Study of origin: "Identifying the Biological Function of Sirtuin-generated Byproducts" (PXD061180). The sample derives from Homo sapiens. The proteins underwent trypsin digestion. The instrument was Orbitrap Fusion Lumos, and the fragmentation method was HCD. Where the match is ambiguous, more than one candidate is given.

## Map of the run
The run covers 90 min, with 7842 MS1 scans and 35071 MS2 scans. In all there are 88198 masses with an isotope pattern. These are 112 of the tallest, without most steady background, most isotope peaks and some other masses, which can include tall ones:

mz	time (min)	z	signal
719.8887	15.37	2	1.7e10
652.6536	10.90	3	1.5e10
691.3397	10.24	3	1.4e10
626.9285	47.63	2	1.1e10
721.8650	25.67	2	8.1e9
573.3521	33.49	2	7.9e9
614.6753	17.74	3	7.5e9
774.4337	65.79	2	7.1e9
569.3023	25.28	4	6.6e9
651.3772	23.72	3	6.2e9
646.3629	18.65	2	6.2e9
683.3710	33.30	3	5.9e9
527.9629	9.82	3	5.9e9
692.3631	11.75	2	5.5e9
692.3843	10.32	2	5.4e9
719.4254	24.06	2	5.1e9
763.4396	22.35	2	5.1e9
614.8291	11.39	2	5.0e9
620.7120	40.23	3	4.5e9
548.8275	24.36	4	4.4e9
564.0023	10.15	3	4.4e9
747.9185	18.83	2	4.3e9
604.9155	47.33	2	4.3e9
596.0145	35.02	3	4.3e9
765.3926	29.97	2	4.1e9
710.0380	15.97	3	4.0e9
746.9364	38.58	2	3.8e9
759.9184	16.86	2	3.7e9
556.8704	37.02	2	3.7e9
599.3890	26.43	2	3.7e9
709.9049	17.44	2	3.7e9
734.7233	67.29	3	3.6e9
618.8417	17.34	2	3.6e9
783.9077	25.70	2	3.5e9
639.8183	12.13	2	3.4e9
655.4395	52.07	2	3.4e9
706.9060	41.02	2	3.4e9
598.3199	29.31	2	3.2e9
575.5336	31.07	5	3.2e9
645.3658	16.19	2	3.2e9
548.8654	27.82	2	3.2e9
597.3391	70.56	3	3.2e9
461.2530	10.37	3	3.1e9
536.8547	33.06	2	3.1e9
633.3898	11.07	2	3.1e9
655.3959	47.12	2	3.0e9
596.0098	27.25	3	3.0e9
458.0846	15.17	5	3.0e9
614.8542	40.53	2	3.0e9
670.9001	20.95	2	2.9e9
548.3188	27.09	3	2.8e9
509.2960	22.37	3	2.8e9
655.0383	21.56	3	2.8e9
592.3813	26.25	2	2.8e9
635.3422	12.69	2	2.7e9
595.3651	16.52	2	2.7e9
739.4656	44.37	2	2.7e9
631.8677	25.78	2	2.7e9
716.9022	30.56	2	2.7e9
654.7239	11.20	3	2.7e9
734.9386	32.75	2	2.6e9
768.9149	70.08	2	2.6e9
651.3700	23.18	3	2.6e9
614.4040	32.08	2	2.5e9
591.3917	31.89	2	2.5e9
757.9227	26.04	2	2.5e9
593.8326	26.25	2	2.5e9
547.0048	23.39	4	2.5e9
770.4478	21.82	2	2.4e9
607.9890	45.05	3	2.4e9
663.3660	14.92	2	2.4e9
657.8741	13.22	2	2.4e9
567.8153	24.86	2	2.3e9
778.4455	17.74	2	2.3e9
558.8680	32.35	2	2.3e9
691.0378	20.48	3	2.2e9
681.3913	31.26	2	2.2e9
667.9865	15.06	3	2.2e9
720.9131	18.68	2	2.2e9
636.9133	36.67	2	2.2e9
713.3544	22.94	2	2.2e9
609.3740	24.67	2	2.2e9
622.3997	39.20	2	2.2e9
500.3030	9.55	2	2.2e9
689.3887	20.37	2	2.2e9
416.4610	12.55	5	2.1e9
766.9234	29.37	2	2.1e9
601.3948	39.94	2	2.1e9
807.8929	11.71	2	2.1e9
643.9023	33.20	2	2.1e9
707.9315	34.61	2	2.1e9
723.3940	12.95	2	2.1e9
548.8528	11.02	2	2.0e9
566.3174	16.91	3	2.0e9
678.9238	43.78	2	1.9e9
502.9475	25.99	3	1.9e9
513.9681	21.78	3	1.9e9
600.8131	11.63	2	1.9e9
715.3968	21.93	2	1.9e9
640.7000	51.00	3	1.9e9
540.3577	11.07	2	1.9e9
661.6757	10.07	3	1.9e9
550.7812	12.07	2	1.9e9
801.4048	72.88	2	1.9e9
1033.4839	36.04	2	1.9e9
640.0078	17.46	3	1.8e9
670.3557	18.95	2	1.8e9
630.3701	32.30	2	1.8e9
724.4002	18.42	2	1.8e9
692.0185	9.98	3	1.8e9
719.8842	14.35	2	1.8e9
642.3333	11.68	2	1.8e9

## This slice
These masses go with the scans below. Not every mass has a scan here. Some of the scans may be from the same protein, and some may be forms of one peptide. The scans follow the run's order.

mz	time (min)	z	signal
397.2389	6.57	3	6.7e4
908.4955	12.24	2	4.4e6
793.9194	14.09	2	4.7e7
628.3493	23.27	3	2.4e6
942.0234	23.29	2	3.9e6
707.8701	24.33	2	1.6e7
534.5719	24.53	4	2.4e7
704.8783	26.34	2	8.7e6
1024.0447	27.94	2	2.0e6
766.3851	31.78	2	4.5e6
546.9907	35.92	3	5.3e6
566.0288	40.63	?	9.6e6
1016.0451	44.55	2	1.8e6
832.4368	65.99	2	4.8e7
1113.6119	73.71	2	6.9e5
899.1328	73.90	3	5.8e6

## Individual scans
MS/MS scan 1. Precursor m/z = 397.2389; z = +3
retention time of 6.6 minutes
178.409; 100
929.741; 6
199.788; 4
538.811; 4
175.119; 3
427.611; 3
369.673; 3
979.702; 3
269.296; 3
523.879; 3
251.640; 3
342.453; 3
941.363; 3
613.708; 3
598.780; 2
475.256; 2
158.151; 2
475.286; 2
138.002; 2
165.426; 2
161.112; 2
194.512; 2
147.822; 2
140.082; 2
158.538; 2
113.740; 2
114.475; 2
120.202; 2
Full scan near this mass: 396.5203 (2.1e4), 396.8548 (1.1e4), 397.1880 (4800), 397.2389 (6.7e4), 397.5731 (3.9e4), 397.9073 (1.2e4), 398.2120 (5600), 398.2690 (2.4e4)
Proposed peptide: no confident match

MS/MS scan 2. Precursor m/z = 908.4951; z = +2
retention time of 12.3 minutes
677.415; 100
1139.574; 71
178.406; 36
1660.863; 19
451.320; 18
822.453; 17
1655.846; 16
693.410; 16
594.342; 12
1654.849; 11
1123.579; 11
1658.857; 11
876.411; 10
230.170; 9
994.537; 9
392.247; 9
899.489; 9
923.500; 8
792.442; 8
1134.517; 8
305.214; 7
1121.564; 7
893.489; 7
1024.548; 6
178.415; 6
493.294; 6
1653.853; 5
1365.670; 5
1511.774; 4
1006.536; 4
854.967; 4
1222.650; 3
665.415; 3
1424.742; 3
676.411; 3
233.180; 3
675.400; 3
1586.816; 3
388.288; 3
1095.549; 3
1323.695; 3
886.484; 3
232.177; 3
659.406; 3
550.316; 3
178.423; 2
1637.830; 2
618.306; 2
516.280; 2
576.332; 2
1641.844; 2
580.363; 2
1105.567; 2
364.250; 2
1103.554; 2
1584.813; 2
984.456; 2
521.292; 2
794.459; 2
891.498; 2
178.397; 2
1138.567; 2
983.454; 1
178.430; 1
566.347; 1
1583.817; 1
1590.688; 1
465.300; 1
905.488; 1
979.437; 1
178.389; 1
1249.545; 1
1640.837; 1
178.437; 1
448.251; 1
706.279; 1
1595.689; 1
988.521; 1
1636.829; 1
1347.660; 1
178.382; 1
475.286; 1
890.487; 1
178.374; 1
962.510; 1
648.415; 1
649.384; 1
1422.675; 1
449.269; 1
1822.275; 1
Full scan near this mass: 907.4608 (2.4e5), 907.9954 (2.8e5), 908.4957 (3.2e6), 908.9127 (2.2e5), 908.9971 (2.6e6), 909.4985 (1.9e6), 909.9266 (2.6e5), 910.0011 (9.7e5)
Proposed peptide: [TMTpro]-STTVETTDPEK[TMTpro]
Confidence: 0.99
Source protein: Rab GDP dissociation inhibitor alpha (GDI1, P31150)
Annotation: y1 451.320; y2 580.363; y3 677.415; y4 792.442; y5 893.489; y6 994.537; y7 1123.579; y8 1222.650; y9 1323.695; y10 1424.742; b1 392.247; b2 493.294; b3 594.342; b4 693.410; b5 822.453; b6 923.500; b7 1024.548; b8 1139.574; b10 1365.670; y3-H2O 659.406; y7-H2O 1105.567; b2-H2O 475.286; b3-H2O 576.332; b4-H2O 675.400; b6-H2O 905.488; b7-H2O 1006.536; b8-H2O 1121.564; b10-H2O 1347.660; a1 364.250; a2 465.300; a3 566.347; a4 665.415; a5 794.459; precursor-H2O 2+ 899.489; whole tag 305.214

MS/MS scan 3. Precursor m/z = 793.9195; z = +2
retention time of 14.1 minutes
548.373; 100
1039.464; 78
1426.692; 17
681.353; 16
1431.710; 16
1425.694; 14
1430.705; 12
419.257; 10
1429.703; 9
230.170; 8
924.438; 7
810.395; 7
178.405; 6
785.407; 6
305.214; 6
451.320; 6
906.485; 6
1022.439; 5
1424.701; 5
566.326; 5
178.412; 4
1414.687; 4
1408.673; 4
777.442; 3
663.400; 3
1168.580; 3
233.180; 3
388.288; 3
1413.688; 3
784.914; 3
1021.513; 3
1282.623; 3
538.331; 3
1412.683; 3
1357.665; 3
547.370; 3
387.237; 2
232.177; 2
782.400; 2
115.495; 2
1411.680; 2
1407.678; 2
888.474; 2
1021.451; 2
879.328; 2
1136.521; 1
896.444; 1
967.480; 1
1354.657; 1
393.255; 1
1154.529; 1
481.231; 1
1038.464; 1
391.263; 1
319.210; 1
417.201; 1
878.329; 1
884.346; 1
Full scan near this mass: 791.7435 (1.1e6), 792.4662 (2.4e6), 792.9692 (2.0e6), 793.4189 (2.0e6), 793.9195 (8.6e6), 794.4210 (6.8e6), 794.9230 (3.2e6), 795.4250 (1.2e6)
Proposed peptide: [TMTpro]-NFDENDPK[TMTpro]
Confidence: 0.99
Source protein: Rab GDP dissociation inhibitor alpha (GDI1, P31150)
Annotation: y1 451.320; y2 548.373; y3 663.400; y4 777.442; y5 906.485; y6 1021.513; y7 1168.580; b1 419.257; b2 566.326; b3 681.353; b4 810.395; b5 924.438; b6 1039.464; b7 1136.521; y5-H2O 888.474; b6-H2O 1021.451; b6-NH3 1022.439; a1 391.263; a2 538.331; a4 782.400; a5 896.444; precursor-H2O 2+ 784.914; precursor-NH3 2+ 785.407; whole tag 305.214

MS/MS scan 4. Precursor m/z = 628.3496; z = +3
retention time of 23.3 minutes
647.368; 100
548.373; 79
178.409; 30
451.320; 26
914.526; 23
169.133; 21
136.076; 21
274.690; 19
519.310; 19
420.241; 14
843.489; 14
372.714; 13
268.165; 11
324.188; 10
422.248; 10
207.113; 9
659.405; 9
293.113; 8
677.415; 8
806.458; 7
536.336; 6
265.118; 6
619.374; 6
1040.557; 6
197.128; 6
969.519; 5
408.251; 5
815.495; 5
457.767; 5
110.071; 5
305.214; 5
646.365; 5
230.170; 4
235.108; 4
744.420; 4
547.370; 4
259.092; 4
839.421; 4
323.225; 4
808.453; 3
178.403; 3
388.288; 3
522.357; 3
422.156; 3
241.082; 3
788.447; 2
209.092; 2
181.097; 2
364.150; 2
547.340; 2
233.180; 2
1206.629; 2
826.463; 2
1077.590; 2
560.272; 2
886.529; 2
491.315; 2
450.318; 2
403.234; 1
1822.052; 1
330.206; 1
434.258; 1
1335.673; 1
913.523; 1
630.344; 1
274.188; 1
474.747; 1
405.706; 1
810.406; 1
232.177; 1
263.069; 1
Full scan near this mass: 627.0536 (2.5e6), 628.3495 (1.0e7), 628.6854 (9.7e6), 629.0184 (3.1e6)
Proposed peptide: [TMTpro]-DVQPVAYEEPK[TMTpro]
Confidence: 0.99
Source protein: Mothers against decapentaplegic homolog 5 (SMAD5, Q99717)
Annotation: y1 451.320; y2 548.373; y2 2+ 274.690; y3 677.415; y4 806.458; y5 969.519; y6 1040.557; b1 420.241; b2 519.310; b3 647.368; b4 744.420; b5 843.489; b6 914.526; b7 1077.590; b8 1206.629; b9 1335.673; y3-H2O 659.405; y3-H2O 2+ 330.206; y4-H2O 788.447; b3-NH3 630.344; b5-NH3 826.463; a2 491.315; a3 619.374; a5 815.495; a6 886.529; internal-PV-CO 169.133; internal-PV 197.128; internal-AY-CO 207.113; internal-AY 235.108; internal-EE-H2O 241.082; internal-EE 259.092; internal-YE-CO 265.118; internal-PVA 268.165; internal-YE 293.113; internal-AYE 364.150; internal-YEE 422.156; internal-PVAYE 560.272; imm(Y) 136.076; whole tag 305.214

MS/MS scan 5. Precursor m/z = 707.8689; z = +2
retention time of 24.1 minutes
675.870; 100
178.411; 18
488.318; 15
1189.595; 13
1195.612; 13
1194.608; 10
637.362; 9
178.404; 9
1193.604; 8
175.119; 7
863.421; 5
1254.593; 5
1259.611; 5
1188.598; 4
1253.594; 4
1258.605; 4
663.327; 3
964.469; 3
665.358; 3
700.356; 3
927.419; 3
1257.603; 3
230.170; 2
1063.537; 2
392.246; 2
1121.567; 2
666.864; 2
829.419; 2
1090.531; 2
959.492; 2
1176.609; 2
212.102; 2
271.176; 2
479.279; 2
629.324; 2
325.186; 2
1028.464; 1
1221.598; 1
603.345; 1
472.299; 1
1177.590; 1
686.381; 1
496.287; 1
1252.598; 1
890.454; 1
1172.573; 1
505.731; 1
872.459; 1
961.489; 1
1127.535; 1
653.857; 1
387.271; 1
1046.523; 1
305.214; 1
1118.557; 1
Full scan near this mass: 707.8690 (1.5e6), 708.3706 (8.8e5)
Proposed peptide: [TMTpro]-SSWM[Oxidation]DTVIR
Confidence: 0.99
Source protein: Dihydrolipoyllysine-residue acetyltransferase component of pyruvate dehydrogenase complex, mitochondrial (DLAT, P10515)
Annotation: y1 175.119; y3 387.271; y4 488.318; y5 603.345; b1 392.246; b2 479.279; b3 665.358; b5 927.419; b6 1028.464; b7 1127.535; y2-NH3 271.176; y6-CH4SO 686.381; y7-CH4SO 872.459; y8-CH4SO 959.492; b5-CH4SO 863.421; b6-CH4SO 964.469; b7-CH4SO 1063.537; a3 637.362; precursor-CH4SO 2+ 675.870; whole tag 305.214

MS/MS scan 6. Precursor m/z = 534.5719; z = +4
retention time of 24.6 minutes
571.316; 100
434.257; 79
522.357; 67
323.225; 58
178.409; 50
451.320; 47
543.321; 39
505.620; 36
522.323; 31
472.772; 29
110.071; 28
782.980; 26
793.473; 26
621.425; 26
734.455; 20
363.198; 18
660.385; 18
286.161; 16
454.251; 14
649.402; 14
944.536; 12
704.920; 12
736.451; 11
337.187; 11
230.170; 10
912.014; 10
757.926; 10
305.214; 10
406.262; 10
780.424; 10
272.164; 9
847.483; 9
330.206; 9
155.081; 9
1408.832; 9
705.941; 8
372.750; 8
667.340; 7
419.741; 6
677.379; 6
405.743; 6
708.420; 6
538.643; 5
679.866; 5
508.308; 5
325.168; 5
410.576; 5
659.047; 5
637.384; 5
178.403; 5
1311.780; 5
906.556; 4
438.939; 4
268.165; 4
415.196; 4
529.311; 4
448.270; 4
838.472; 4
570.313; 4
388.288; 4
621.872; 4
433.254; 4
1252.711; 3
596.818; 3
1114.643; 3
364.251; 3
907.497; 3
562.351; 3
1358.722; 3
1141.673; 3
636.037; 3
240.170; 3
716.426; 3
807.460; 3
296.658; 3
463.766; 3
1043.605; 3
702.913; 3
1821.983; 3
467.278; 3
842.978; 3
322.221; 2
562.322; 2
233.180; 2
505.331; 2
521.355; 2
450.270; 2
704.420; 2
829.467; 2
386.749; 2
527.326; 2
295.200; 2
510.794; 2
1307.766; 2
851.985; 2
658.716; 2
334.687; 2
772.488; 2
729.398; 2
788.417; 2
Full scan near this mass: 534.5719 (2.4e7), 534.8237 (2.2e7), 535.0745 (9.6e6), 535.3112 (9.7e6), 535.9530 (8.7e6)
Proposed peptide: [TMTpro]-EAYGK[TMTpro]LEREK[TMTpro]
Confidence: 0.98
Source protein: Rab11 family-interacting protein 4 (RAB11FIP4, Q86YS3)
Annotation: y1 451.320; y3 736.451; y4 2+ 433.254; y6 2+ 705.941; y7 2+ 734.455; b1 434.257; b9 2+ 842.978; b9 3+ 562.322; y2-H2O 562.351; y4-H2O 847.483; a1 406.262; whole tag 305.214

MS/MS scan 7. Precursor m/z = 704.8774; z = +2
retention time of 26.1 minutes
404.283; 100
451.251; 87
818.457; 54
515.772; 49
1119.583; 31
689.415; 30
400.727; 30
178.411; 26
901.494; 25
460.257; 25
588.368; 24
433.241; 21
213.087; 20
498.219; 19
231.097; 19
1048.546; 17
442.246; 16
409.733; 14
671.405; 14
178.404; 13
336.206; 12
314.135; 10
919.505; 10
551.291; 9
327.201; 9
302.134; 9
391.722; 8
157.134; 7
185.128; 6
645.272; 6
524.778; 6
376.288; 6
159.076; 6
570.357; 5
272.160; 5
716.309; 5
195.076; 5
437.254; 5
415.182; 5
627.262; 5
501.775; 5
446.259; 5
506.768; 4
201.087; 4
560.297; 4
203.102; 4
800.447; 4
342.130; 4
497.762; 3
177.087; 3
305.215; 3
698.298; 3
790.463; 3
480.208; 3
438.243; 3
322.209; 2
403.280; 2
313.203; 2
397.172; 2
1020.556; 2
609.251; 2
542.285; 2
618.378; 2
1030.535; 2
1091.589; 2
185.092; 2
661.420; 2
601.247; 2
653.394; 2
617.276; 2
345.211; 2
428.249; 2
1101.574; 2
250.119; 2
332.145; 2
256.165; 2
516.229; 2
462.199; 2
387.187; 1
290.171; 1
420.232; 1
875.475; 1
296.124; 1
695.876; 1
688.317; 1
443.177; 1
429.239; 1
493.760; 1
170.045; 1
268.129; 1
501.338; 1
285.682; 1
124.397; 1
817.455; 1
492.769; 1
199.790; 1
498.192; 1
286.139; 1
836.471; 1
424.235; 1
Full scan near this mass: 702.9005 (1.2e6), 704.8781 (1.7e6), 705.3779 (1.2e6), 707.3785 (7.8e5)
Proposed peptide: [TMTpro]-VPSTETEALAS
Confidence: 0.99
Source protein: Rab GDP dissociation inhibitor alpha (GDI1, P31150)
Annotation: y2 177.087; y3 290.171; b1 404.283; b2 501.338; b3 588.368; b4 689.415; b5 818.457; b6 919.505; b7 1048.546; b8 1119.583; y2-H2O 159.076; y3-H2O 272.160; b3-H2O 570.357; b4-H2O 671.405; b5-H2O 800.447; b6-H2O 901.494; b7-H2O 1030.535; b8-H2O 1101.574; a1 376.288; a4 661.420; a5 790.463; a7 1020.556; a8 1091.589; precursor-H2O 2+ 695.876; internal-ALA 256.165; internal-PST-H2O 268.129; internal-PST 286.139; internal-TEA 302.134; internal-TET-H2O 314.135; internal-TET 332.145; internal-PSTE 415.182; internal-PSTET 516.229; internal-PSTETE 645.272; whole tag 305.215

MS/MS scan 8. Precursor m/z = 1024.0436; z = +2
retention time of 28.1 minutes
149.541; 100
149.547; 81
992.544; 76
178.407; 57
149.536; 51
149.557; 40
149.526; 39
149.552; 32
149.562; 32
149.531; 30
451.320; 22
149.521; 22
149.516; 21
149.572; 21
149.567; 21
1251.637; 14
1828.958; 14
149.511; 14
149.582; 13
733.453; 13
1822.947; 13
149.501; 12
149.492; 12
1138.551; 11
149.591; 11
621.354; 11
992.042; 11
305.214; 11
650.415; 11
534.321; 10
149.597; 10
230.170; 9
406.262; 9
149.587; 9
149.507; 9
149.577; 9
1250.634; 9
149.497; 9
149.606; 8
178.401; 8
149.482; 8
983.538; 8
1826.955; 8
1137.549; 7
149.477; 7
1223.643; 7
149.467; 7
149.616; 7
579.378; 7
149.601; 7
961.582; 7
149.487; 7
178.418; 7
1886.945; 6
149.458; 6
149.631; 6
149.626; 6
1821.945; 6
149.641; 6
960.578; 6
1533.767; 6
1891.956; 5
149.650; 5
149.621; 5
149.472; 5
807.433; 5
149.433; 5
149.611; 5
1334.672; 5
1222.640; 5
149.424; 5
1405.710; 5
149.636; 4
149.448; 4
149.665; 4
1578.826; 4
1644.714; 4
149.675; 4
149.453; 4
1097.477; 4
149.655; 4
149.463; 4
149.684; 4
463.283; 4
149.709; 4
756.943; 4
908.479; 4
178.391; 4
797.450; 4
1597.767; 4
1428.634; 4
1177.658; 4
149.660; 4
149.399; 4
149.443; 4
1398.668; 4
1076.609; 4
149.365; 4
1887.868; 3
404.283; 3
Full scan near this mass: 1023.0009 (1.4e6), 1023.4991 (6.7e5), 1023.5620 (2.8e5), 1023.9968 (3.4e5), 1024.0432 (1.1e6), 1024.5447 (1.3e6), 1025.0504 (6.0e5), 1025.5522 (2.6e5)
Proposed peptide: [TMTpro]-TGASWTDNIM[Oxidation]AQK[TMTpro]
Confidence: 0.90
Source protein: Arpin (ARPIN, Q7Z6K5)
Annotation: y1 451.320; y2 579.378; y3 650.415; y4 797.450; b1 406.262; b2 463.283; b3 534.321; b4 621.354; b5 807.433; b6 908.479; b8 1137.549; b9 1250.634; y4-CH4SO 733.453; y6-CH4SO 960.578; y8-H2O 1222.640; precursor-CH4SO 2+ 992.042; whole tag 305.214; y6-CH4SO M+1 961.582; y8-H2O M+1 1223.643

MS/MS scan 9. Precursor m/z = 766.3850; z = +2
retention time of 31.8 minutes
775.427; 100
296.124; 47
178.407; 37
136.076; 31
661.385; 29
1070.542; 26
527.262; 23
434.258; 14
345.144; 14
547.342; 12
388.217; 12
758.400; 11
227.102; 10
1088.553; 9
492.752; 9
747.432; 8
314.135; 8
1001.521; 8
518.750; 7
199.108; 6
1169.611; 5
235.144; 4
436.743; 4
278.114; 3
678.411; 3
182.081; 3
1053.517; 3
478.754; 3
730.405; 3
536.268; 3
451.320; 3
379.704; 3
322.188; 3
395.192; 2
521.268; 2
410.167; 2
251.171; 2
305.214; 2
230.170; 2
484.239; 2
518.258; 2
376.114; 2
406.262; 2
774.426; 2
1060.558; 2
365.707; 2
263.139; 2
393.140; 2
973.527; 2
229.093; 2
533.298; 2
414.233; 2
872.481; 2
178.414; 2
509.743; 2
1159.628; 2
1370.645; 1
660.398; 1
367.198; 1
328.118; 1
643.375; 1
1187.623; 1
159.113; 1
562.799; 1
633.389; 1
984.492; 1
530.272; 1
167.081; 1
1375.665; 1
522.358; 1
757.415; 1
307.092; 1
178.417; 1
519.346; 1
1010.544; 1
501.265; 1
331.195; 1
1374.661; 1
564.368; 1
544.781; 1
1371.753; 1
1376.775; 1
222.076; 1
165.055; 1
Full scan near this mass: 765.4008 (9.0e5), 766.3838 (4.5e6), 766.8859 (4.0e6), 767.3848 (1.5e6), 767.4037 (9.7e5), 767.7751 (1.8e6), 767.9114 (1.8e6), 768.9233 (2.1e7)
Proposed peptide: [TMTpro]-EINNPESVYY
Confidence: 0.99
Source protein: Deoxyhypusine synthase (DHPS, P49366)
Annotation: y1 182.081; y2 345.144; b1 434.258; b2 547.342; b3 661.385; b4 775.427; b5 872.481; b6 1001.521; b7 1088.553; b8 1187.623; b3-H2O 643.375; b4-H2O 757.415; b4-NH3 758.400; b6-NH3 984.492; b7-H2O 1070.542; b8-H2O 1169.611; a1 406.262; a2 519.346; a3 633.389; a4 747.432; a6 973.527; a7 1060.558; a8 1159.628; internal-PE-CO 199.108; internal-PE 227.102; internal-NN 229.093; internal-VY-CO 235.144; internal-VY 263.139; internal-PES-H2O 296.124; internal-PES 314.135; imm(Y) 136.076; whole tag 305.214

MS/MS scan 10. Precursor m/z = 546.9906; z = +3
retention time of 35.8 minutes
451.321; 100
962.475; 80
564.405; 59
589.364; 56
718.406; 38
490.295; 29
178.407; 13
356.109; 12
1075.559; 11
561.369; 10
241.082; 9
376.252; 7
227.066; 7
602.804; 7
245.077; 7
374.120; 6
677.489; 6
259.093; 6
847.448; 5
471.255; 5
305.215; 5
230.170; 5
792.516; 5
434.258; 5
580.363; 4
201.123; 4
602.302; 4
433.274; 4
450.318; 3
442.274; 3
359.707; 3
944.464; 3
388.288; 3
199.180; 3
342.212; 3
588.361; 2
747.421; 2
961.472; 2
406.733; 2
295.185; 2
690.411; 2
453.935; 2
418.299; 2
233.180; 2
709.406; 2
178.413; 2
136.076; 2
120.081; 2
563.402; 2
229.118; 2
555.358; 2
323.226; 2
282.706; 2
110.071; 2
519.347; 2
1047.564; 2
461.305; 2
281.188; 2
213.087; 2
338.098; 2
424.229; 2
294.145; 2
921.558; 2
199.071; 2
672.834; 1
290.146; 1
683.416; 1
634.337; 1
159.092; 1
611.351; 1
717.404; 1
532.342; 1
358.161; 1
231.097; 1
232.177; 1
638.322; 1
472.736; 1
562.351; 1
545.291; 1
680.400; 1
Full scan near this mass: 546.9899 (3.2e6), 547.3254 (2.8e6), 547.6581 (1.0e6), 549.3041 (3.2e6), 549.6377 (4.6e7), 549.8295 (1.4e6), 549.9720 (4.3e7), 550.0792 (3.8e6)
Proposed peptide: [TMTpro]-AGGVEEDLIK[TMTpro]
Confidence: 0.99
Source protein: Deoxyhypusine synthase (DHPS, P49366)
Annotation: y1 451.321; y2 564.405; y2 2+ 282.706; y3 677.489; y4 792.516; y5 921.558; b1 376.252; b2 433.274; b3 490.295; b4 589.364; b5 718.406; b6 847.448; b7 962.475; b8 1075.559; b7-H2O 944.464; a4 561.369; a5 690.411; a8 1047.564; internal-VE-CO 201.123; internal-ED-H2O 227.066; internal-VE 229.118; internal-EE-CO 231.097; internal-EE-H2O 241.082; internal-ED 245.077; internal-EE 259.093; internal-EED-H2O 356.109; internal-VEE 358.161; internal-EED 374.120; whole tag 305.215

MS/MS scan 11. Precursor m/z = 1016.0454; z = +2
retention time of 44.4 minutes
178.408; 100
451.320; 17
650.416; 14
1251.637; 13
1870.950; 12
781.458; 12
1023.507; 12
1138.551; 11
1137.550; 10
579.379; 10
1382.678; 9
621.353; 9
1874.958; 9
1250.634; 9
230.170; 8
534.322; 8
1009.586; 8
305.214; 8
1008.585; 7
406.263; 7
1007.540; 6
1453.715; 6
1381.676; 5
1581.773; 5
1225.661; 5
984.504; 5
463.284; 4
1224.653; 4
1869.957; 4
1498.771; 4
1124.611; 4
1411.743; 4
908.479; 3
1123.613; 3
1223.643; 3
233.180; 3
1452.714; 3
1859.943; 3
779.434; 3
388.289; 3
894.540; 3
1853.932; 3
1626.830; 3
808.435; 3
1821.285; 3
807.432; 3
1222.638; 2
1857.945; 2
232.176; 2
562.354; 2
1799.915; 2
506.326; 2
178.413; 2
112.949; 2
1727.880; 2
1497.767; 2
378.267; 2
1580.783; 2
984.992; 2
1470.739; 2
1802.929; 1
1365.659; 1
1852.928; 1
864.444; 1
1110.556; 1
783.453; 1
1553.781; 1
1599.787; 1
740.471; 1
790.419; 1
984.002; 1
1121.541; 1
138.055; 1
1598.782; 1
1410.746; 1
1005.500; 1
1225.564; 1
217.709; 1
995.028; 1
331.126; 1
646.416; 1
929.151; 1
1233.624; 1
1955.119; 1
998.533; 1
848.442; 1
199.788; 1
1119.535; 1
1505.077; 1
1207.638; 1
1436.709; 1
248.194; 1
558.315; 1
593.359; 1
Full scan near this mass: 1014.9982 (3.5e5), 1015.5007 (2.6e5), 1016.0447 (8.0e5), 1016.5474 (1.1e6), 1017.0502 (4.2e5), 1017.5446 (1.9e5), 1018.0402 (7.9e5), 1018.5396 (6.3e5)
Relative to scan 8, this peptide measures about 16.00 Da lighter. Recurring here: scan 8's b4, b5, b6, b8, b9, y1, y2 and y3. Moved by the same mass: scan 8's y4 to 781.458.
Proposed peptide: [TMTpro]-TGASWTDNIMAQK[TMTpro]
Confidence: 0.99
Source protein: Arpin (ARPIN, Q7Z6K5)
Annotation: y1 451.320; y2 579.379; y3 650.416; y4 781.458; y5 894.540; y6 1008.585; y7 1123.613; y8 1224.653; y9 1410.746; y10 1497.767; b1 406.263; b2 463.284; b3 534.322; b4 621.353; b5 807.432; b6 908.479; b7 1023.507; b8 1137.550; b9 1250.634; b10 1381.676; b11 1452.714; b12 1580.783; y2-NH3 562.354; y8-NH3 1207.638; b7-H2O 1005.500; b8-H2O 1119.535; a1 378.267; a3 506.326; a4 593.359; a5 779.434; a9 1222.638; precursor-NH3 2+ 1007.540; internal-TDN 331.126; whole tag 305.214; b5 M+1 808.435; y6 M+1 1009.586; y7 M+1 1124.611; b8 M+1 1138.551; a9 M+1 1223.643; y8 M+1 1225.661; b9 M+1 1251.637

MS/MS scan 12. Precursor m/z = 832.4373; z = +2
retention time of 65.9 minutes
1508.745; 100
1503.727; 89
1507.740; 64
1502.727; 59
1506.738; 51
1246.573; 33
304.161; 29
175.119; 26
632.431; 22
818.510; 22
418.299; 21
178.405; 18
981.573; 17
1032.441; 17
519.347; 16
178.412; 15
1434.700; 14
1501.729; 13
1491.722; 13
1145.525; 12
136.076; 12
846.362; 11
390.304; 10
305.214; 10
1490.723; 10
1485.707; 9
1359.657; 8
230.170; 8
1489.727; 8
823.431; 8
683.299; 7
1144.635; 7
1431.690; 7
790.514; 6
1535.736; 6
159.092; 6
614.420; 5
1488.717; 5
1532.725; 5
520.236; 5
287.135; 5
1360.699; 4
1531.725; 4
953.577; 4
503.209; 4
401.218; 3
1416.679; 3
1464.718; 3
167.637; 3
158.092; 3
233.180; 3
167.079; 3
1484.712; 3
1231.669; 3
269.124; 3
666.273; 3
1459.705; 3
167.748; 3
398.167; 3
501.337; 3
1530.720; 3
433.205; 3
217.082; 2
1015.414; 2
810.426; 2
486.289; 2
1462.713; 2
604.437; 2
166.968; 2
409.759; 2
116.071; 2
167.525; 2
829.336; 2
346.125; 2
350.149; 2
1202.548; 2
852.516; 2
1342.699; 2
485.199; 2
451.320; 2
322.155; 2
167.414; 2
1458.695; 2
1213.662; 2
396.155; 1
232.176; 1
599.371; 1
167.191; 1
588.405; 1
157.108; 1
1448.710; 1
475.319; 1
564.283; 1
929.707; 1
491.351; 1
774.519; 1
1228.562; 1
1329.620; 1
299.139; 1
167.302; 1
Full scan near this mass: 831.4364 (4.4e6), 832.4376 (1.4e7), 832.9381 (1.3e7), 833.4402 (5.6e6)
Proposed peptide: [TMTpro]-LTLWYYSEER
Confidence: 0.99
Source protein: Extended synaptotagmin-1 (ESYT1, Q9BSJ8)
Annotation: y1 175.119; y2 304.161; y3 433.205; y4 520.236; y5 683.299; y6 846.362; y7 1032.441; y8 1145.525; y9 1246.573; b1 418.299; b2 519.347; b3 632.431; b4 818.510; b5 981.573; b6 1144.635; b7 1231.669; b8 1360.699; y1-H2O 157.108; y1-NH3 158.092; y2-NH3 287.135; y4-NH3 503.209; y5-NH3 666.273; y6-NH3 829.336; y7-NH3 1015.414; y9-H2O 1228.562; b2-H2O 501.337; b3-H2O 614.420; b7-H2O 1213.662; b8-H2O 1342.699; a1 390.304; a2 491.351; a3 604.437; a4 790.514; a5 953.577; precursor-H2O 2+ 823.431; internal-SEE 346.125; internal-TLW 401.218; internal-TLWY 564.283; imm(Y) 136.076; imm(W) 159.092; whole tag 305.214

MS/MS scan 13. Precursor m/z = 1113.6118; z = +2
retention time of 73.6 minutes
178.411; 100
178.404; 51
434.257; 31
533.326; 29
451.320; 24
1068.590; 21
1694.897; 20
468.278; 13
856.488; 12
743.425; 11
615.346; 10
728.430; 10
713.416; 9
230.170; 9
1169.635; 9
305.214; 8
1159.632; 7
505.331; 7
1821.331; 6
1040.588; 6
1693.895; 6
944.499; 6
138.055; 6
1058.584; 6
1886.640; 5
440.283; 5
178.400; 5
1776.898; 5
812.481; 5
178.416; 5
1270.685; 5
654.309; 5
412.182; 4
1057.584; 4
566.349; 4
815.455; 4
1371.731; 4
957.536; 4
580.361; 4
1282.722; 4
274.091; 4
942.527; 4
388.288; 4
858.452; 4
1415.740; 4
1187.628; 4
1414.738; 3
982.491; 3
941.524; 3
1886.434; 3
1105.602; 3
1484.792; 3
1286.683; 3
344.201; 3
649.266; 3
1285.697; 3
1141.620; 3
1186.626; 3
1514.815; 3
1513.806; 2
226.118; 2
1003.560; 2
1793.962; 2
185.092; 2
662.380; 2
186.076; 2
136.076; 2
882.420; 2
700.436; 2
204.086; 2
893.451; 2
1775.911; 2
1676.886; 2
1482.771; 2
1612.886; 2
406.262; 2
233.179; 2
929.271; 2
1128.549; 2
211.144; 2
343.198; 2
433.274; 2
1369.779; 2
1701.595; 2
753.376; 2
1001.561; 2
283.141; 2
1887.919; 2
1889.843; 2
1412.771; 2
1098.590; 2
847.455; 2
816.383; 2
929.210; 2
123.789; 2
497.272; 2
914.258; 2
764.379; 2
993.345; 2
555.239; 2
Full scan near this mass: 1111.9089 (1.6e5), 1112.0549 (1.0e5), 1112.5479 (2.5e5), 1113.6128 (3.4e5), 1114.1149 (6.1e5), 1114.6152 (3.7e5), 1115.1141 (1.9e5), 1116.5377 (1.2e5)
Proposed peptide: [TMTpro]-EVPGQEIEVEVFDK[TMTpro]
Confidence: 0.99
Source protein: Extended synaptotagmin-1 (ESYT1, Q9BSJ8)
Annotation: y1 451.320; y2 566.349; y3 713.416; y4 812.481; y5 941.524; y6 1040.588; y7 1169.635; y8 1282.722; y12 1693.895; y12 2+ 847.455; b1 434.257; b2 533.326; b5 815.455; b6 944.499; b7 1057.584; b8 1186.626; b9 1285.697; b10 1414.738; b11 1513.806; b13 1775.911; a1 406.262; a2 505.331; internal-PGQ 283.141; internal-PGQE 412.182; internal-PGQEIE 654.309; whole tag 305.214; b7 M+1 1058.584; b8 M+1 1187.628; b10 M+1 1415.740; b11 M+1 1514.815

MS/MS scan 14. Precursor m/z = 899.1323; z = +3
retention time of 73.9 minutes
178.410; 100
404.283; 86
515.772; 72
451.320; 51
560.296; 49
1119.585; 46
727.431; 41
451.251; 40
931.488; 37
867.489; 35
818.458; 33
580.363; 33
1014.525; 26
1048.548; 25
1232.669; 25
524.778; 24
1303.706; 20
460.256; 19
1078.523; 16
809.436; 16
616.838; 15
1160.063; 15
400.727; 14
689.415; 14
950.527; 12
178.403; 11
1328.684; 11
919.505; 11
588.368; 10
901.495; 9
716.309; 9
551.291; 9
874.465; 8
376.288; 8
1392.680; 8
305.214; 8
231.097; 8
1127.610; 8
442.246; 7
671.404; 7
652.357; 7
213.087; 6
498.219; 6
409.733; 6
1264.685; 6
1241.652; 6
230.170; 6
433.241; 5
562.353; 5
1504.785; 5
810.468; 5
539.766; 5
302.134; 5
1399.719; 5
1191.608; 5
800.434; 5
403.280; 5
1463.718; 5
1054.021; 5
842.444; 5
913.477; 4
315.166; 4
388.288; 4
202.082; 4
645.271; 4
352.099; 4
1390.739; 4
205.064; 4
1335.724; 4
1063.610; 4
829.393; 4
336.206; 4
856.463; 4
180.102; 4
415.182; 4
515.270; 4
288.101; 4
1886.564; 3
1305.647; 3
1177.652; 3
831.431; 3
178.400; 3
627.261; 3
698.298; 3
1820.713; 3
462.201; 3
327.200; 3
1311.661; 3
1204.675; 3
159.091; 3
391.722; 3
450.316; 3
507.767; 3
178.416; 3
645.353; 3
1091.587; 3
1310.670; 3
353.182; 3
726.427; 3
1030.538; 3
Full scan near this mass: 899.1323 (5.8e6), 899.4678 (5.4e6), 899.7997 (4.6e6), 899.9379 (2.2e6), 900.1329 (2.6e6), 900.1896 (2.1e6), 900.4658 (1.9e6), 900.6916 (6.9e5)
Compared with scan 7, this peptide measures about 1286.63 Da heavier. The peaks in common include scan 7's b1, b3, b4, b5, b6, b7 and b8. Shifted by that mass: scan 7's y2 to 1463.718 (y10 here).
Proposed peptide: [TMTpro]-VPSTETEALASNLM[Oxidation]GM[Oxidation]FEK[TMTpro]
Confidence: 0.99
Source protein: Rab GDP dissociation inhibitor alpha (GDI1, P31150)
Annotation: y1 451.320; y2 580.363; y3 727.431; y4 874.465; y5 931.488; y6 1078.523; y6 2+ 539.766; y7 1191.608; y8 1305.647; y9 1392.680; y10 1463.718; b1 404.283; b3 588.368; b4 689.415; b5 818.458; b6 919.505; b7 1048.548; b8 1119.585; b9 1232.669; b10 1303.706; b11 1390.739; b12 1504.785; y2-H2O 562.353; y4-CH4SO 810.468; y4-H2O 856.463; y5-CH4SO 867.489; y5-H2O 913.477; y6-CH4SO 1014.525; y6-CH4SO 2+ 507.767; y7-CH4SO 1127.610; y8-CH4SO 1241.652; y9-CH4SO 1328.684; y10-CH4SO 1399.719; b4-H2O 671.404; b6-H2O 901.495; b7-H2O 1030.538; a1 376.288; a8 1091.587; a9 1204.675; internal-SN 202.082; internal-M[Oxidation]G 205.064; internal-TE-H2O 213.087; internal-TE 231.097; internal-TEA 302.134; internal-SNL 315.166; internal-M[Oxidation]GM[Oxidation] 352.099; internal-PSTE 415.182; internal-SNLM[Oxidation] 462.201; internal-PSTETE 645.271; whole tag 305.214

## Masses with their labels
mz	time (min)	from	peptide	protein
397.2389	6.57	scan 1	no label	-
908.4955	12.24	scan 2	[TMTpro]-STTVETTDPEK[TMTpro]	GDI1
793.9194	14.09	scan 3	[TMTpro]-NFDENDPK[TMTpro]	GDI1
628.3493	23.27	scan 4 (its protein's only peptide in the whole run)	[TMTpro]-DVQPVAYEEPK[TMTpro]	SMAD5 (rests on one peptide)
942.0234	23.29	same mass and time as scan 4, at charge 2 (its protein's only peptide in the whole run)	[TMTpro]-DVQPVAYEEPK[TMTpro]	SMAD5 (rests on one peptide)
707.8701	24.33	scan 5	[TMTpro]-SSWM[Oxidation]DTVIR	DLAT
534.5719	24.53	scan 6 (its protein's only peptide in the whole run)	[TMTpro]-EAYGK[TMTpro]LEREK[TMTpro]	RAB11FIP4 (rests on one peptide)
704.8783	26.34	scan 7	[TMTpro]-VPSTETEALAS	GDI1
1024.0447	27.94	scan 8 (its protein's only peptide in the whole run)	[TMTpro]-TGASWTDNIM[Oxidation]AQK[TMTpro]	ARPIN (rests on one peptide)
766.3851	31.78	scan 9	[TMTpro]-EINNPESVYY	DHPS
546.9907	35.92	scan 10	[TMTpro]-AGGVEEDLIK[TMTpro]	DHPS
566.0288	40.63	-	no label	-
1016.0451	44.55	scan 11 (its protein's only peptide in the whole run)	[TMTpro]-TGASWTDNIMAQK[TMTpro]	ARPIN (rests on one peptide)
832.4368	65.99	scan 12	[TMTpro]-LTLWYYSEER	ESYT1
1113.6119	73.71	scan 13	[TMTpro]-EVPGQEIEVEVFDK[TMTpro]	ESYT1
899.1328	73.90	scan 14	[TMTpro]-VPSTETEALASNLM[Oxidation]GM[Oxidation]FEK[TMTpro]	GDI1

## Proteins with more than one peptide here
- Scans 2, 3, 7 and 14: 4 peptides of Rab GDP dissociation inhibitor alpha (GDI1, P31150). These scans cover residues 119-137, 149-156 and 354-364 of its 447 residues.
- Scans 9 and 10: 2 peptides of Deoxyhypusine synthase (DHPS, P49366). These scans cover residues 132-141 and 213-222 of its 369 residues.
- Scans 12 and 13: 2 peptides of Extended synaptotagmin-1 (ESYT1, Q9BSJ8). These scans cover residues 392-405 and 977-986 of its 1104 residues.